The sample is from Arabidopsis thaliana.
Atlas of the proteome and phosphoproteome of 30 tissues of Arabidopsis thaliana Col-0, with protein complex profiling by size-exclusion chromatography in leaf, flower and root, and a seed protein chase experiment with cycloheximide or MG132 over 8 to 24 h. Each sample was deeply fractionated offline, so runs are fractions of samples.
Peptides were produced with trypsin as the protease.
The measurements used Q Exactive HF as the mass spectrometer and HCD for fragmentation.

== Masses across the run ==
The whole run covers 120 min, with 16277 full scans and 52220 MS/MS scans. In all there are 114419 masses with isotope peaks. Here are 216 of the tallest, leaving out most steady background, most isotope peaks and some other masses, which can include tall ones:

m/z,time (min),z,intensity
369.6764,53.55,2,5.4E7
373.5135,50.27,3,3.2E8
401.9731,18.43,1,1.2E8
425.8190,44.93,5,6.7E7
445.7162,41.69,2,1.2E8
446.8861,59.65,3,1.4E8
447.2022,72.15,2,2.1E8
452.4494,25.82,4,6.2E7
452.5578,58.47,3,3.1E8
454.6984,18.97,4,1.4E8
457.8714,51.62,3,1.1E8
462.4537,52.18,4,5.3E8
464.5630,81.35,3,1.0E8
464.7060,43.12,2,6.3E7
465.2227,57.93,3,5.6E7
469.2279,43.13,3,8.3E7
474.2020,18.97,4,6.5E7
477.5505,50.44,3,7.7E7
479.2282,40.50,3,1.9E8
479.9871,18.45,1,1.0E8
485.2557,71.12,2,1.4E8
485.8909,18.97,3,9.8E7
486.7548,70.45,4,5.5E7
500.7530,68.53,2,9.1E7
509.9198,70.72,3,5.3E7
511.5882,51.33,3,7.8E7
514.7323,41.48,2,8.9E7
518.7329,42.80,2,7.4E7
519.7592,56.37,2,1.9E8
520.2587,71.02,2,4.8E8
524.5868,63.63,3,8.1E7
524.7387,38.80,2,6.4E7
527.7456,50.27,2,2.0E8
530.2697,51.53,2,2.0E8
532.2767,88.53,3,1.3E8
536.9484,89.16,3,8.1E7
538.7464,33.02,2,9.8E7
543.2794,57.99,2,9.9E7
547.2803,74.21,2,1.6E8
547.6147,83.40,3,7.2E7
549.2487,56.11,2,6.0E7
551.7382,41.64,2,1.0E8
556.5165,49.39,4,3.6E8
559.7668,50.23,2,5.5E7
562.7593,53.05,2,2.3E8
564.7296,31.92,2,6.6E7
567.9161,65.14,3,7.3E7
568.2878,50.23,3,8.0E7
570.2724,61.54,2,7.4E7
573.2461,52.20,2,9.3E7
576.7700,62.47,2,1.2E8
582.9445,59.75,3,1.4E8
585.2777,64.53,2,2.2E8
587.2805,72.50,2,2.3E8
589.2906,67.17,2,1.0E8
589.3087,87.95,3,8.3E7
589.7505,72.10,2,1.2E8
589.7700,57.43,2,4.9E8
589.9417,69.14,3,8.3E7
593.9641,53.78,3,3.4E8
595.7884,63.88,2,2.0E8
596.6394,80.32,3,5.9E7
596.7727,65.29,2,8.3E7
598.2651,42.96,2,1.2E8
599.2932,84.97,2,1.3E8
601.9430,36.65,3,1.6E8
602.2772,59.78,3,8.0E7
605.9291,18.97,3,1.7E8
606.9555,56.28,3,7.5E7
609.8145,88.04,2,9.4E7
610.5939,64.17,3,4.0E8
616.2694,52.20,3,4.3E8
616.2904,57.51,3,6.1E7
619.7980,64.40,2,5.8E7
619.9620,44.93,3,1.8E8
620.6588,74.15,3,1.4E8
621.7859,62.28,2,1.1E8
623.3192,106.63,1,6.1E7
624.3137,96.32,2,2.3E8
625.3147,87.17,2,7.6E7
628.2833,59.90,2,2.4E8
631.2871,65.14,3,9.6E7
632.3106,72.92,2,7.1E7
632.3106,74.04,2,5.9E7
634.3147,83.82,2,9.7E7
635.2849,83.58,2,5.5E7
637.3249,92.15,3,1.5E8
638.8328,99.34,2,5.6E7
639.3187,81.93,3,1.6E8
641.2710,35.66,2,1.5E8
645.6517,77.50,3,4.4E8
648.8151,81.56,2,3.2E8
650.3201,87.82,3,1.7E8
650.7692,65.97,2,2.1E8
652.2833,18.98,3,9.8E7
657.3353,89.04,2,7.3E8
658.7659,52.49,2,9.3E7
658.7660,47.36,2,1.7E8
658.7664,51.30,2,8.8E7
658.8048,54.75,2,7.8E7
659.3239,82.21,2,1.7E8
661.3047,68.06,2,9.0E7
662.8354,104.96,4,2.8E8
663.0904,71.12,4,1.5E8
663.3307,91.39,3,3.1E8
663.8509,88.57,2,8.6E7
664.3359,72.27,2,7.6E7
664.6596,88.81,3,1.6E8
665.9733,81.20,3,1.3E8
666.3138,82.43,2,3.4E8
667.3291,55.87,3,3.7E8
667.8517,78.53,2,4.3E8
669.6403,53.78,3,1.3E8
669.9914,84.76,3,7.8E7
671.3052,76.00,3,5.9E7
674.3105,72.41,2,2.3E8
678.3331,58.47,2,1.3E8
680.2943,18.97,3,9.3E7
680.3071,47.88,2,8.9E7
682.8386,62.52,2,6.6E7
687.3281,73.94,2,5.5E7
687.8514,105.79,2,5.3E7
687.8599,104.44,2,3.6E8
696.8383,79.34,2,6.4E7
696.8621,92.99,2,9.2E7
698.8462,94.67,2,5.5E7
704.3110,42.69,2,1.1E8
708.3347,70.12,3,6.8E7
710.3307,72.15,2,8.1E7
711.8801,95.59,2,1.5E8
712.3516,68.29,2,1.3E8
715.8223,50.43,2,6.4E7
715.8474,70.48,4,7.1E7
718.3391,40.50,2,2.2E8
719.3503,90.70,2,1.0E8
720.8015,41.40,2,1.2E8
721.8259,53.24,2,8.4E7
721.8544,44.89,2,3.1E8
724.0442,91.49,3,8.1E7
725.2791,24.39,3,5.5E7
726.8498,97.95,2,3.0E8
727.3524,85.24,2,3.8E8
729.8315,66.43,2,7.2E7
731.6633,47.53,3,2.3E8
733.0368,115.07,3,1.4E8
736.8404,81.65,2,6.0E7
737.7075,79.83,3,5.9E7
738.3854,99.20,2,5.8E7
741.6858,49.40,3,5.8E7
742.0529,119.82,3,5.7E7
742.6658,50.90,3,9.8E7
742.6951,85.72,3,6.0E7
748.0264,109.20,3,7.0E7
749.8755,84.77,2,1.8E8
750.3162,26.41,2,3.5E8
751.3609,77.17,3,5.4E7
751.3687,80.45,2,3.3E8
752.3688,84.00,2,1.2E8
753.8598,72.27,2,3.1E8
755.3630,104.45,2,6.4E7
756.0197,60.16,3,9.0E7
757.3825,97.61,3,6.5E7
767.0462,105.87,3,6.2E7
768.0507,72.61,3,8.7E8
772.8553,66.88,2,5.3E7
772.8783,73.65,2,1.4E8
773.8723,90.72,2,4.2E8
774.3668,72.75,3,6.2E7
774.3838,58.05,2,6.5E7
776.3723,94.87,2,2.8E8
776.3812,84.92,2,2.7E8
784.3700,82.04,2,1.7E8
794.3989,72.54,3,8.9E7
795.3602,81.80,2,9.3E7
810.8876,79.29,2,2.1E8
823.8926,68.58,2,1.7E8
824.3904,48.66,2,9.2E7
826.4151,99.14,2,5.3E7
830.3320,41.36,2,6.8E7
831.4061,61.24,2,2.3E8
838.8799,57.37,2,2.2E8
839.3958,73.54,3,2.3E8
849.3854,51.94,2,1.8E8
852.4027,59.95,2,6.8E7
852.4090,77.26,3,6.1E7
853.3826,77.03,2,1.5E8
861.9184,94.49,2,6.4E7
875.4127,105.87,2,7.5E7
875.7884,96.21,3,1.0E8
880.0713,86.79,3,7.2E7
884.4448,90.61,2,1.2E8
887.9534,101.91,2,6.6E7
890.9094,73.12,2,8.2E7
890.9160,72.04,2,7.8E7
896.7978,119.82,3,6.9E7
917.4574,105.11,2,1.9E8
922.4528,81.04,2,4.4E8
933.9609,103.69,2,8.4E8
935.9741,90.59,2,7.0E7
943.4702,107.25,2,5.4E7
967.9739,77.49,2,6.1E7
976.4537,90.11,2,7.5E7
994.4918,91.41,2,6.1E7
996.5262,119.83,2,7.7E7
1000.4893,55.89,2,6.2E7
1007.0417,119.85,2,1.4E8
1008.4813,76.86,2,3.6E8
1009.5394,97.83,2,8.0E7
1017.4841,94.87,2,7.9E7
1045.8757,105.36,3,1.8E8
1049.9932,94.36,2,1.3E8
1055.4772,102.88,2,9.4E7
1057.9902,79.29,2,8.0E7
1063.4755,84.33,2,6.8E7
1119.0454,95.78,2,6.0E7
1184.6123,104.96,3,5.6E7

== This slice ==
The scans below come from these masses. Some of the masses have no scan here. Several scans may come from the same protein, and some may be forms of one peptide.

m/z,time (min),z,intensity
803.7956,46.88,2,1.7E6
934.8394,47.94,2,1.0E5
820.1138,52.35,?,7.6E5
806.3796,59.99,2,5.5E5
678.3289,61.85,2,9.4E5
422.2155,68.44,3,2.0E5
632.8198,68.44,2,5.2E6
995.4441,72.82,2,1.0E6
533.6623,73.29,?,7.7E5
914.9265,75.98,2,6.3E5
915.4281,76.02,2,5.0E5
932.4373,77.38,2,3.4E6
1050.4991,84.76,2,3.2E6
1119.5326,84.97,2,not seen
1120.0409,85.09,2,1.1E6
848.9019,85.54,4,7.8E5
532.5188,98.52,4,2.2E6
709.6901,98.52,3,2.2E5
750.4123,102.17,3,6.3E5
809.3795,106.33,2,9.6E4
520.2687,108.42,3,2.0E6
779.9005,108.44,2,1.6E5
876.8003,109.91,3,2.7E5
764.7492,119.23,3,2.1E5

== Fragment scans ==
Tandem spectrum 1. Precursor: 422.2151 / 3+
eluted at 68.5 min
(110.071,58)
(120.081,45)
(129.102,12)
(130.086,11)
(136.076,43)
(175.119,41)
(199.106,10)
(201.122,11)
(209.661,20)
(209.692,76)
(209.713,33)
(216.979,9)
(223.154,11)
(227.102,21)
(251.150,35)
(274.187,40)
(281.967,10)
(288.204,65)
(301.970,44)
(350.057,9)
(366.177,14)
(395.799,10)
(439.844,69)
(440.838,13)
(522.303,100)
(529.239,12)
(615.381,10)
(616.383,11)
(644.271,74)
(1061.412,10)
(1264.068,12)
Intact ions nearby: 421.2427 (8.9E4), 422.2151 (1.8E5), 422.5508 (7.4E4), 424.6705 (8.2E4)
Labelled peaks:
110.07,Imm-H
120.08,Imm-F
136.08,Imm-Y
175.12,y1+
201.12,internal-VT
223.15,a2+
251.15,b2+
274.19,y2+
366.18,b3+
522.30,y4+
529.24,b4+
644.27,b5+
ID: HLDYDVTFVR [99%]

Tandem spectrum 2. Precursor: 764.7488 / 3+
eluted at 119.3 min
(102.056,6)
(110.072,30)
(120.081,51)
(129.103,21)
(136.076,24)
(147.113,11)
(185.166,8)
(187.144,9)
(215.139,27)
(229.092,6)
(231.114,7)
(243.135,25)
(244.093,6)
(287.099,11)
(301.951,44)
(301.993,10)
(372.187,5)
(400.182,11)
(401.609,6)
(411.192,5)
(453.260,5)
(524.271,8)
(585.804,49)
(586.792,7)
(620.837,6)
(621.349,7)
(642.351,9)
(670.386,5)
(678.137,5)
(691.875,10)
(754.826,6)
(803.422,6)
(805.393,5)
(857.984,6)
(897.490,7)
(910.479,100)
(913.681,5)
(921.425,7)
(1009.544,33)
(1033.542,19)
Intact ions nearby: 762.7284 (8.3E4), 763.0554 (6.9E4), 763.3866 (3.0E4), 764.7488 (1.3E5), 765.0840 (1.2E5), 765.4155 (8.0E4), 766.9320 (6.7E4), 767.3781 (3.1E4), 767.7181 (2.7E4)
Labelled peaks:
110.07,Imm-H
120.08,Imm-F
136.08,Imm-Y
287.10,b3+
372.19,a4+
400.18,b4+
585.80,b11++
621.35,y10-H2O++
642.35,b12++
691.88,b13++
897.49,y15++
910.48,y7+
1009.54,y8+
1033.54,b10+
ID: (carb)-AGDLVHQIGVHIVPIFTNYR [25%]

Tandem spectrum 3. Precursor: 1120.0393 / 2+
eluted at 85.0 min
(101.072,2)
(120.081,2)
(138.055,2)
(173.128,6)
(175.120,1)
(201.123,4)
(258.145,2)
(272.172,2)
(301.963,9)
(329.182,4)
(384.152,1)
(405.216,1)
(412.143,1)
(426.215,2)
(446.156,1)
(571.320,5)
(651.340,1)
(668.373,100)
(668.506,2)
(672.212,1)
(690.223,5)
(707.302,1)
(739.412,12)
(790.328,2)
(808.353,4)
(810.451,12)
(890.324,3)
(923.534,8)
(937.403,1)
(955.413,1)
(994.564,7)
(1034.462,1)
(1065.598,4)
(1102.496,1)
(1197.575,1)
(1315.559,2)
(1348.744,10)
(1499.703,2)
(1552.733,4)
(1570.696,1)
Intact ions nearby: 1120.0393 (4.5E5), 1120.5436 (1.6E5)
Labelled peaks:
101.07,Imm-Q
173.13,a2+
175.12,y1+
201.12,b2+
329.18,b3+
426.22,internal-PWAA
446.16,internal-QSDD
571.32,y5+
651.34,y6-NH3+
668.37,y6+
739.41,y7+
810.45,y8+
890.32,b8+
923.53,y9+
994.56,y10+
1065.60,y11+
1315.56,b12+
1348.74,y13+
1570.70,b15+
ID: TVQSDDEDPWAAIAAPPPTTR as its M+1 isotope [99%]

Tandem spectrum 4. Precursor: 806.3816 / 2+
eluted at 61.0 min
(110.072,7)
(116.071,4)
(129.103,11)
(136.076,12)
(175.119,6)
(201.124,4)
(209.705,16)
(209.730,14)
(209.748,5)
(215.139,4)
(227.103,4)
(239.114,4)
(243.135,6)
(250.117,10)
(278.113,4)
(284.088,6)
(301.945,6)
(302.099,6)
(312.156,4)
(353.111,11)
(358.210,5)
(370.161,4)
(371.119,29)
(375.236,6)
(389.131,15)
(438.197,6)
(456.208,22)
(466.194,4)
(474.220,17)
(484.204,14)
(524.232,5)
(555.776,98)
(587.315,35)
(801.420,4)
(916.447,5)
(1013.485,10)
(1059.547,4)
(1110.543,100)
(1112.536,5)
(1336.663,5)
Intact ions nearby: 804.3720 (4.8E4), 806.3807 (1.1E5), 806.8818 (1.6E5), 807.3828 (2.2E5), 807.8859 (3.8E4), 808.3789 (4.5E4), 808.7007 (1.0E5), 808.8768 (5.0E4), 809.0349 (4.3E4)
Labelled peaks:
175.12,y1+
201.12,internal-SI
284.09,b3-H2O+
302.10,b3+
312.16,internal-PDV
358.21,y3-NH3+
371.12,b4-H2O+
375.24,y3+
389.13,b4+
484.20,b5-H2O+
524.23,internal-PPDVD
555.78,y10++
587.32,y5+
916.45,y8+
1013.49,y9+
1110.54,y10+
ID: EGDSIPPDVDPDTVR [99%]

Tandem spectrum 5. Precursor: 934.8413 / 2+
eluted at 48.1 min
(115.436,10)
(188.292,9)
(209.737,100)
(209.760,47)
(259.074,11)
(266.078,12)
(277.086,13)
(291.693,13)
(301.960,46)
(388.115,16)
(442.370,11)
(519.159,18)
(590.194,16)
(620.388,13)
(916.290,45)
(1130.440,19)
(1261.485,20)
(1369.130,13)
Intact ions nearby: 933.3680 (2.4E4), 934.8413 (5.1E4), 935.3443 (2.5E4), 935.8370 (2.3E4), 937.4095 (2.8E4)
Labelled peaks:
259.07,b2-H2O+
277.09,b2+
388.12,b3-H2O+
519.16,b4-H2O+
590.19,b5-H2O+
1130.44,y10+
1261.49,y11+
ID: EM(ox)EMAMSGEDTMTDM(ox)K [30%] / EM(ox)EMAMSGEDTM(ox)TDMK [25%]
Same sequence; the site is what is uncertain.

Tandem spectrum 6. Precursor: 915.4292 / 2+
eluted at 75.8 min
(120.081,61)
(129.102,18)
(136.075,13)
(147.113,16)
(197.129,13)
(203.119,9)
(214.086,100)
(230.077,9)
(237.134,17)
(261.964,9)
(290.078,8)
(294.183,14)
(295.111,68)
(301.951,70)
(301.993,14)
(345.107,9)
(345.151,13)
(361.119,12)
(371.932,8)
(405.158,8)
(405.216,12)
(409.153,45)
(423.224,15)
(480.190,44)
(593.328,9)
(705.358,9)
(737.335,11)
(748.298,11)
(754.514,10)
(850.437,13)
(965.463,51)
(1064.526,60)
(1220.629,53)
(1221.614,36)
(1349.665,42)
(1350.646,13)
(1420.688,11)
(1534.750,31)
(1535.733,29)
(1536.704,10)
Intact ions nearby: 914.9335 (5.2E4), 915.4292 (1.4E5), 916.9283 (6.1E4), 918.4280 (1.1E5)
Labelled peaks:
120.08,Imm-F
129.10,y1-H2O+
147.11,y1+
294.18,y2+
295.11,b2+
405.22,y3-H2O+
409.15,b3+
423.22,y3+
480.19,b4+
593.33,y5+
748.30,b7-NH3+
850.44,y7+
965.46,y8+
1064.53,y9+
1220.63,y11+
1349.67,y12+
1420.69,y13+
1534.75,y14+
ID: FM(ox)NAEGVVDEQGLEFK as its M+1 isotope [99%]

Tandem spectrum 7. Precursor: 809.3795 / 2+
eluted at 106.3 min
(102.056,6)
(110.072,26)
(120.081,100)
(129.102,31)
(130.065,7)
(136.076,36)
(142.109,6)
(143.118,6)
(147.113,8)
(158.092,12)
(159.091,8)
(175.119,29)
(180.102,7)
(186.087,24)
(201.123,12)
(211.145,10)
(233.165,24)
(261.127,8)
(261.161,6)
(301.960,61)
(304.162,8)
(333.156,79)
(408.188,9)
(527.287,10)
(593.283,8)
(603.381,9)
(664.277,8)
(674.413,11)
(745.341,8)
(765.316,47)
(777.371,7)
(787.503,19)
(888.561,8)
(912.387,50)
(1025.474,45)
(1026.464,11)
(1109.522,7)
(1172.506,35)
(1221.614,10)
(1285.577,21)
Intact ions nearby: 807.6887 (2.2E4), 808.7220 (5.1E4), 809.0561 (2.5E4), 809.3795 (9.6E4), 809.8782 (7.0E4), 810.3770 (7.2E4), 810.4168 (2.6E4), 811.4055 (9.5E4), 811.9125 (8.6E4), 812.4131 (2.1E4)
Labelled peaks:
102.06,Imm-E
120.08,Imm-F
158.09,a2+
175.12,y1+
186.09,b2+
233.17,internal-FL-CO
261.13,internal-LM(ox)
261.16,internal-FL
304.16,y2+
333.16,b3+
664.28,y5+
765.32,y6+
777.37,prec-CH4SO++
912.39,y7+
1025.47,y8+
1172.51,y9+
ID: NAFLM(ox)LFTC(cam)AEER [90%]

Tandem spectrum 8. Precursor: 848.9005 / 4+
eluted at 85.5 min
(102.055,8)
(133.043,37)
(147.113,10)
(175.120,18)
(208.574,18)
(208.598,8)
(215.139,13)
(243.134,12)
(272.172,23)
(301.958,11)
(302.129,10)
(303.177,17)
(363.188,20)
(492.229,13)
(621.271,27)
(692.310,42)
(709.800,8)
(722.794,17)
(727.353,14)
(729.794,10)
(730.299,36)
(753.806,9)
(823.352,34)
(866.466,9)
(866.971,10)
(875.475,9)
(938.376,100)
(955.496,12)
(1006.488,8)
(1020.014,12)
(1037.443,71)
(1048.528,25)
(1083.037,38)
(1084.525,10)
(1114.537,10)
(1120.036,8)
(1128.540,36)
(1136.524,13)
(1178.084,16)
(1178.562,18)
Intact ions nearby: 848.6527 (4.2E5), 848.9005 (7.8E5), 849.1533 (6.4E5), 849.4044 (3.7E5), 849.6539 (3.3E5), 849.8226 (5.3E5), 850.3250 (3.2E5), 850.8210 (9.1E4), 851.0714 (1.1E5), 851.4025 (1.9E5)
Labelled peaks:
102.06,a1+
133.04,Imm-C(cam)
147.11,y1+
215.14,a2+
243.13,b2+
363.19,y3+
492.23,y4+
621.27,y5+
692.31,y6+
823.35,y7+
866.47,b15-H2O++
866.97,b15-NH3++
875.48,b15++
938.38,y8+
955.50,b16++
1020.01,b17++
1037.44,y9+
1048.53,b18++
1120.04,b19-NH3++
1128.54,b19++
1136.52,y10+
1178.08,b20++
ID: ELLVRPVVLNC(cam)GHVYC(cam)EGC(cam)VVDMAEESEK as its M+1 isotope [99%]

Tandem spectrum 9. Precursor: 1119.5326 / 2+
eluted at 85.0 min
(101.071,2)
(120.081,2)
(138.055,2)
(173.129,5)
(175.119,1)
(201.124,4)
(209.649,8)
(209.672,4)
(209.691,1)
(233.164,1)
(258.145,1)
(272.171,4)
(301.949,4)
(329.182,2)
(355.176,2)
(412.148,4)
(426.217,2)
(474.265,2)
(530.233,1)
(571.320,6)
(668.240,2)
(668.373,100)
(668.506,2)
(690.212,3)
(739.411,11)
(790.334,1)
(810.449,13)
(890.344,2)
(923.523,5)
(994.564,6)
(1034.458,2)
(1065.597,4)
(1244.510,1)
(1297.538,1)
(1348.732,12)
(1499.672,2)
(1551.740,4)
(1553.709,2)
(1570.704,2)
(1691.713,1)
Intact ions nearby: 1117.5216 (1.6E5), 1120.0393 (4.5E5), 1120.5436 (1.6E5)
Labelled peaks:
101.07,Imm-Q
173.13,a2+
175.12,y1+
201.12,b2+
329.18,b3+
355.18,internal-PWA
426.22,internal-PWAA
474.27,y4+
571.32,y5+
668.37,y6+
739.41,y7+
810.45,y8+
890.34,b8+
923.52,y9+
994.56,y10+
1065.60,y11+
1244.51,b11+
1297.54,b12-H2O+
1348.73,y13+
1499.67,b14+
1570.70,b15+
ID: TVQSDDEDPWAAIAAPPPTTR [99%]

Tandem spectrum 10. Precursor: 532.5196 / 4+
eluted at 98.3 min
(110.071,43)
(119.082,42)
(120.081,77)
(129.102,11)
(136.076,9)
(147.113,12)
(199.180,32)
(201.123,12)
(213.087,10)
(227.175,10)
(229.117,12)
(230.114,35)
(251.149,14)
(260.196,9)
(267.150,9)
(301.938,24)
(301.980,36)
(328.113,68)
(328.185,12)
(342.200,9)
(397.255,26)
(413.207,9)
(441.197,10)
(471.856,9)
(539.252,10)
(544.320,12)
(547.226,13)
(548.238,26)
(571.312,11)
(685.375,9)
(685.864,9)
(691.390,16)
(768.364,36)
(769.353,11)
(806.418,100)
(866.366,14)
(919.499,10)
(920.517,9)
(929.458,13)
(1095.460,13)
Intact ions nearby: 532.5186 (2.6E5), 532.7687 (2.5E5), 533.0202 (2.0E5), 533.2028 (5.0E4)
Labelled peaks:
110.07,Imm-H
120.08,Imm-F
129.10,y1-H2O+
147.11,y1+
199.18,internal-LI-CO
201.12,internal-DL-CO
213.09,b2-NH3+
227.18,internal-LI
229.12,internal-DL
230.11,b2+
251.15,internal-HL
260.20,y2+
328.11,internal-PDD
342.20,internal-DLI
397.26,y3+
441.20,internal-PDDL
544.32,y4+
547.23,internal-DFFH
548.24,b10++
691.39,y5+
768.36,b7+
806.42,y6+
919.50,y7+
1095.46,b10+
ID: TQTTHAQPDDLIDFFHLK [99%]

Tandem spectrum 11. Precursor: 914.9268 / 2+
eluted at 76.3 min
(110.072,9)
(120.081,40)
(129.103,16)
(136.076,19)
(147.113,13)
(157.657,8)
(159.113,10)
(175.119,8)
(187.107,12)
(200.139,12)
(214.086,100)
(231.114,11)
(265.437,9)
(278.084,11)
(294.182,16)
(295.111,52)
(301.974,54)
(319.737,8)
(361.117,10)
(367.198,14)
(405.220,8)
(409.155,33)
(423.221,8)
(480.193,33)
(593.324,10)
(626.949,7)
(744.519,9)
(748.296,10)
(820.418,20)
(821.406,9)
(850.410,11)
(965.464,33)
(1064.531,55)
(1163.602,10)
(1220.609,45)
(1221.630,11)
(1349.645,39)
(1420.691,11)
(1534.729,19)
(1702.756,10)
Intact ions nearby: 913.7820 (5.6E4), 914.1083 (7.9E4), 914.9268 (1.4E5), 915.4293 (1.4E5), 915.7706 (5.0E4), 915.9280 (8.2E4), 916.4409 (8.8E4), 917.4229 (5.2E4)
Labelled peaks:
120.08,Imm-F
129.10,y1-H2O+
147.11,y1+
231.11,b2-CH4SO+
294.18,y2+
295.11,b2+
405.22,y3-H2O+
409.16,b3+
423.22,y3+
480.19,b4+
593.32,y5+
748.30,b7-NH3+
965.46,y8+
1064.53,y9+
1163.60,y10+
1220.61,y11+
1349.65,y12+
1420.69,y13+
1534.73,y14+
ID: FM(ox)NAEGVVDEQGLEFK [99%]

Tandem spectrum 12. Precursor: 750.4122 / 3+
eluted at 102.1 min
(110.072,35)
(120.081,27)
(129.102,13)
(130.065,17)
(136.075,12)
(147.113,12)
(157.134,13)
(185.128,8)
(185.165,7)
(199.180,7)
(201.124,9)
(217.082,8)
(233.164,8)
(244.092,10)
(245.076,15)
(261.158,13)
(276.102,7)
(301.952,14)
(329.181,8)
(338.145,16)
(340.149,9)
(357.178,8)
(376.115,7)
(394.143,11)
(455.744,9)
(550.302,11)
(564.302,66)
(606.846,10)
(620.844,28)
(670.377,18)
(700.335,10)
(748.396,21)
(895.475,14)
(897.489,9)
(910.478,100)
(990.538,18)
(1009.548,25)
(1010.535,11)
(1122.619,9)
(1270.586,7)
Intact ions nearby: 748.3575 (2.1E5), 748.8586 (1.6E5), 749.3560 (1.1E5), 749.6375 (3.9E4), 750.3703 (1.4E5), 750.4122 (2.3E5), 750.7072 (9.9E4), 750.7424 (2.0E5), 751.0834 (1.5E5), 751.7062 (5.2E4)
Labelled peaks:
110.07,Imm-H
120.08,Imm-F
136.08,Imm-Y
233.16,internal-IF-CO
244.09,b3+
261.16,internal-IF
329.18,a4+
357.18,b4+
455.74,y7++
564.30,b11++
620.84,b12++
670.38,b13++
700.34,y5+
897.49,y15++
910.48,y7+
990.54,b10+
1009.55,y8+
1122.62,y9+
ID: AGDLVHQIGVHIVPIFTNYR [90%]

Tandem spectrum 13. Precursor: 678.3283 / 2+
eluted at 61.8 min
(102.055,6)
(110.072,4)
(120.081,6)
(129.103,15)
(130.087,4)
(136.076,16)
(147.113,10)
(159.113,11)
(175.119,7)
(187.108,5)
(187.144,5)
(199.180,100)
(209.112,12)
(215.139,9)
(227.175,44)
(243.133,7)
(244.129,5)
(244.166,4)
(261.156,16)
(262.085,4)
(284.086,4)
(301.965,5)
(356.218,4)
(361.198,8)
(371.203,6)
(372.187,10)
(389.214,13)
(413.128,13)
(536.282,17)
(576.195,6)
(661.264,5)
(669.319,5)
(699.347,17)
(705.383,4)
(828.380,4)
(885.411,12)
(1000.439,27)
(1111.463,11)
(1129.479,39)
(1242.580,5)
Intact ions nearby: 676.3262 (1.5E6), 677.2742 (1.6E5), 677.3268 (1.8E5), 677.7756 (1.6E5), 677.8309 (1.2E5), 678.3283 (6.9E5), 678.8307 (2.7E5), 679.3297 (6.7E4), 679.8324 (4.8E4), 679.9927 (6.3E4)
Labelled peaks:
102.06,Imm-E
120.08,Imm-F
129.10,y1-H2O+
130.09,y1-NH3+
136.08,Imm-Y
147.11,y1+
199.18,a2+
215.14,internal-LE-CO
227.18,b2+
243.13,internal-LE
244.13,y2-NH3+
261.16,y2+
356.22,b3+
371.20,y3-H2O+
372.19,y3-NH3+
389.21,y3+
536.28,y4+
669.32,prec-H2O++
699.35,y5+
885.41,y7+
1000.44,y8+
1111.46,y9-H2O+
1129.48,y9+
ID: LLEN(deam)GEYFQNK [99%]

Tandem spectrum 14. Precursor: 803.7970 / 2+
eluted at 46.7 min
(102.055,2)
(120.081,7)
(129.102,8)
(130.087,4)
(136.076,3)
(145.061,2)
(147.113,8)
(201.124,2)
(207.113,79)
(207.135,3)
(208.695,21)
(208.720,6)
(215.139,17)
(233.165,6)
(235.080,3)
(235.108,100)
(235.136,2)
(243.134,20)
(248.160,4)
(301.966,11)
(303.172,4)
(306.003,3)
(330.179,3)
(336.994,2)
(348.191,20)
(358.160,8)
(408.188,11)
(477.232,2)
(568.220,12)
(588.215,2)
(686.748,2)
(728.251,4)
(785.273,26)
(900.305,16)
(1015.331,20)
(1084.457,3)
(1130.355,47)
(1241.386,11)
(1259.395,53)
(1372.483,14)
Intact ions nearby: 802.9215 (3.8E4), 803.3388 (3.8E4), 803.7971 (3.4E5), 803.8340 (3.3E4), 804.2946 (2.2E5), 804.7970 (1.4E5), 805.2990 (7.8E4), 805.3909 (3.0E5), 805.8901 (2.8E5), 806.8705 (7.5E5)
Labelled peaks:
102.06,Imm-E
120.08,Imm-F
129.10,y1-H2O+
130.09,y1-NH3+
147.11,y1+
207.11,a2+
215.14,internal-IE-CO
235.11,b2+
243.13,internal-IE
248.16,y2+
330.18,b3-H2O+
348.19,b3+
358.16,internal-IED
408.19,y3+
477.23,b4+
568.22,y4+
686.75,y11++
728.25,y5+
785.27,y6+
900.31,y7+
1015.33,y8+
1130.36,y9+
1241.39,y10-H2O+
1259.40,y10+
1372.48,y11+
ID: SFIEDDDGC(cam)C(cam)C(cam)TK [99%]

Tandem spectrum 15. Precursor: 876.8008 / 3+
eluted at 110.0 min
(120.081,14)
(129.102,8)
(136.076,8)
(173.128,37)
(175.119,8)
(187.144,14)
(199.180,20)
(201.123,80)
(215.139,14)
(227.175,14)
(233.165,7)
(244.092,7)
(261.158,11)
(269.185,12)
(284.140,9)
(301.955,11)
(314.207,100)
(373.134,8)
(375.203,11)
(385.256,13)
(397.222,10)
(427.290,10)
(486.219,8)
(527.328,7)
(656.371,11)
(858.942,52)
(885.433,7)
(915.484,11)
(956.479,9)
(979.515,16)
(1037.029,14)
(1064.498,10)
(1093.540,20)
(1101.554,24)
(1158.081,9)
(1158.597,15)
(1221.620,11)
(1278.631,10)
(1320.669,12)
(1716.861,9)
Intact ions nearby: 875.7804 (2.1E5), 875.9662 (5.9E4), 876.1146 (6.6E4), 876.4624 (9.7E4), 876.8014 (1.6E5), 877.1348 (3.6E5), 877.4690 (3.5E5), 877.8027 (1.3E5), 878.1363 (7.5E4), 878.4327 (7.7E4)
Labelled peaks:
173.13,a2+
175.12,y1+
199.18,internal-LL-CO
201.12,b2+
227.18,internal-LL
244.09,internal-DGA
284.14,internal-PW
314.21,b3+
373.13,internal-EDGA
385.26,y3+
397.22,internal-LPW
427.29,b4+
527.33,y5+
656.37,y6+
858.94,y15++
885.43,y8+
915.48,y16++
956.48,y9+
979.52,y18++
1037.03,y19++
1093.54,y10+
1101.55,y20++
1158.08,y21++
1320.67,y12+
1716.86,y15+
ID: SLLIEDGALPWIVQHANDEAAPIR [99%]

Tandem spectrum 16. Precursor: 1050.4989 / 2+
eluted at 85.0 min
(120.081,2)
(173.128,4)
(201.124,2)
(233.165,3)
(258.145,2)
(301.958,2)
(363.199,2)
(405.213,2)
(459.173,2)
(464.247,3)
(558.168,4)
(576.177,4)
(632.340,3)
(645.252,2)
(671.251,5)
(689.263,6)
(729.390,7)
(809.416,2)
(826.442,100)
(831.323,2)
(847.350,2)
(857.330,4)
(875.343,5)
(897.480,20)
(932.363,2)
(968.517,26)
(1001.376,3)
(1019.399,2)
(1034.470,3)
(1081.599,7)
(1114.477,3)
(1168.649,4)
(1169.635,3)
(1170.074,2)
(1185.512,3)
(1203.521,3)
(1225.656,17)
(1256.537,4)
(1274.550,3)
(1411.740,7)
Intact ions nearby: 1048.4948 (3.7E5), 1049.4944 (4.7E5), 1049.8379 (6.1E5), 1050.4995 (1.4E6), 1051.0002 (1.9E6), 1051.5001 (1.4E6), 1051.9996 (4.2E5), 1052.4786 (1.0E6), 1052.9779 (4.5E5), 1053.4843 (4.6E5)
Labelled peaks:
173.13,internal-SI-CO
201.12,internal-SI
258.15,internal-GSI
363.20,y3+
459.17,internal-DDDL
464.25,y4+
558.17,b5-H2O+
576.18,b5+
632.34,y6+
671.25,b6-H2O+
689.26,b6+
729.39,y7+
809.42,y8-NH3+
826.44,y8+
847.35,a7+
857.33,b7-H2O+
875.34,b7+
897.48,y9+
932.36,b8+
968.52,y10+
1001.38,b9-H2O+
1019.40,b9+
1081.60,y11+
1114.48,b10-H2O+
1185.51,b11-H2O+
1203.52,b11+
1225.66,y13+
1256.54,b12-H2O+
1274.55,b12+
1411.74,y14+
ID: TEDDDLWGSIAAPPPATTSR [99%]

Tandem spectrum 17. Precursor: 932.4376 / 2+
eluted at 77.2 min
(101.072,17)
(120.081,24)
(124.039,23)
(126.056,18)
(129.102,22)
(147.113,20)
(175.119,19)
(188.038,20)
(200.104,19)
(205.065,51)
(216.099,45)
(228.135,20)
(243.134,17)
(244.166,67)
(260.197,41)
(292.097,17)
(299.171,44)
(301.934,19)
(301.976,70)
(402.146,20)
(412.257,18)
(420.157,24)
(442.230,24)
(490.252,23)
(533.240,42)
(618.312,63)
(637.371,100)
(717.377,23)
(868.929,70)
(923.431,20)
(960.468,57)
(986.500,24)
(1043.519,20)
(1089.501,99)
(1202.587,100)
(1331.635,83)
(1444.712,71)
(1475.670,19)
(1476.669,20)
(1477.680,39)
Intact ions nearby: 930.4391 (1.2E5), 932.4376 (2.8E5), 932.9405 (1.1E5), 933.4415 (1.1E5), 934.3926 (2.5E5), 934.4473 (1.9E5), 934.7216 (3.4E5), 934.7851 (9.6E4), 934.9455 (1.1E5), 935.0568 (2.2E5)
Labelled peaks:
101.07,Imm-Q
129.10,y1-H2O+
147.11,y1+
205.07,b2+
216.10,internal-SQ
228.14,internal-QV
243.13,internal-LE
260.20,y2+
292.10,b3+
402.15,b4-H2O+
420.16,b4+
490.25,y4+
533.24,b5+
618.31,y5+
717.38,y6+
923.43,prec-H2O++
960.47,y8+
1089.50,y9+
1202.59,y10+
1331.64,y11+
1444.71,y12+
ID: GM(ox)SQLELEDQVQDDLK [99%]

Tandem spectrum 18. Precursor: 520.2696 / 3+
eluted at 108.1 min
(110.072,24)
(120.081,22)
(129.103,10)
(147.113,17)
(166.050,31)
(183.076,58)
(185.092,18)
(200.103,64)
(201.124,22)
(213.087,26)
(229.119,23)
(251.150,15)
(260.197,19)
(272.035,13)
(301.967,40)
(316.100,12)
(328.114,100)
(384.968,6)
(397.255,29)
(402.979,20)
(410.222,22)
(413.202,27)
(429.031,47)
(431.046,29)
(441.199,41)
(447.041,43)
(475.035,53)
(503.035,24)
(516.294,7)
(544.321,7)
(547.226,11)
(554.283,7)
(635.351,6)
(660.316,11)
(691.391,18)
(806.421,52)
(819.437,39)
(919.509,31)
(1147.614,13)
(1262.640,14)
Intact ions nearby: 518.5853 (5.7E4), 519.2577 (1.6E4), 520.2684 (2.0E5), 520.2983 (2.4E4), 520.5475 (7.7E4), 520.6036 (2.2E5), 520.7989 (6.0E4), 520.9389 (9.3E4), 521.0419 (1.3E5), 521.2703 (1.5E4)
Compared with scan 10, the neutral mass is about 568.26 Da lighter. The peaks in common include that scan's y1+, y2+, y3+, y4+, y5+, y6+ and y7+. Shifted by that mass: scan 10's b7+ to 200.10 (b2+ here).
Labelled peaks:
110.07,Imm-H
120.08,Imm-F
129.10,y1-H2O+
147.11,y1+
183.08,b2-NH3+
200.10,b2+
260.20,y2+
328.11,internal-PDD
397.26,y3+
441.20,internal-PDDL
544.32,y4+
547.23,internal-DFFH
554.28,internal-PDDLI
691.39,y5+
806.42,y6+
919.51,y7+
1147.61,y9+
1262.64,y10+
ID: AQPDDLIDFFHLK [99%]

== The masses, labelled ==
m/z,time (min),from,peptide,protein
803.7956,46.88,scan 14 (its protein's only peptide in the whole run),SFIEDDDGC(cam)C(cam)C(cam)TK,hypothetical protein (A0A7G2FDL8) (rests on one peptide)
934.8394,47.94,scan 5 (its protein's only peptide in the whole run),EM(ox)EMAMSGEDTMTDM(ox)K (only a guess),"OMA1, if the peptide is right (rests on one peptide)"
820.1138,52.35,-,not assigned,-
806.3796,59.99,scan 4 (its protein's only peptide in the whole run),EGDSIPPDVDPDTVR,MCD1 (rests on one peptide)
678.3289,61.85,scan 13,LLEN(deam)GEYFQNK,CTEXP
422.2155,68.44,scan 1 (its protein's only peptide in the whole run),HLDYDVTFVR,At5g38830 (rests on one peptide)
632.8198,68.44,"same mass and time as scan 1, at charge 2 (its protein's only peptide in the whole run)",HLDYDVTFVR,At5g38830 (rests on one peptide)
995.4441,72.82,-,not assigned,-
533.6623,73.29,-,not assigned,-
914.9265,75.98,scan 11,FM(ox)NAEGVVDEQGLEFK,CYP98A3
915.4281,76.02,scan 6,FM(ox)NAEGVVDEQGLEFK as its M+1 isotope,CYP98A3
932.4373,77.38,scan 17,GM(ox)SQLELEDQVQDDLK,At4g31480 (or a close relative)
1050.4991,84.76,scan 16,TEDDDLWGSIAAPPPATTSR,CTEXP
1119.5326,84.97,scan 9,TVQSDDEDPWAAIAAPPPTTR,CTEXP
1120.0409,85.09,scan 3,TVQSDDEDPWAAIAAPPPTTR as its M+1 isotope,CTEXP
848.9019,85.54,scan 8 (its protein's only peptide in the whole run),ELLVRPVVLNC(cam)GHVYC(cam)EGC(cam)VVDMAEESEK as its M+1 isotope,PRT1 (rests on one peptide)
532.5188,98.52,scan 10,TQTTHAQPDDLIDFFHLK,At4g31480 (or a close relative)
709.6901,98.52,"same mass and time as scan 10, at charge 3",TQTTHAQPDDLIDFFHLK,At4g31480 (or a close relative)
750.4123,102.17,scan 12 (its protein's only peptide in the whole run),AGDLVHQIGVHIVPIFTNYR,MBP1 (rests on one peptide)
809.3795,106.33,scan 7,NAFLM(ox)LFTC(cam)AEER,At4g31480 (or a close relative)
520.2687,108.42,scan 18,AQPDDLIDFFHLK,At4g31480 (or a close relative)
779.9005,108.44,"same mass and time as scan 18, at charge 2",AQPDDLIDFFHLK,At4g31480 (or a close relative)
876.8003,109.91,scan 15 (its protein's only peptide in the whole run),SLLIEDGALPWIVQHANDEAAPIR,KINUB (rests on one peptide)
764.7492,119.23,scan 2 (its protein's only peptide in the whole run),(carb)-AGDLVHQIGVHIVPIFTNYR (only a guess),"MBP1, if the peptide is right (rests on one peptide)"

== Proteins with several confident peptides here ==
- Scans 3, 9, 13 and 16: 3 peptides of Kinase family with ARM repeat domain-containing protein (CTEXP, F4II29). These scans cover residues 277-287, 721-740 and 747-767 of its 798 residues.
- Scans 7, 10, 17 and 18: 4 peptides of Coatomer subunit beta-1 (At4g31480, Q9SV21). These scans cover residues 190-202, 662-679 and 683-698 of its 948 residues. Each could also come from a close relative.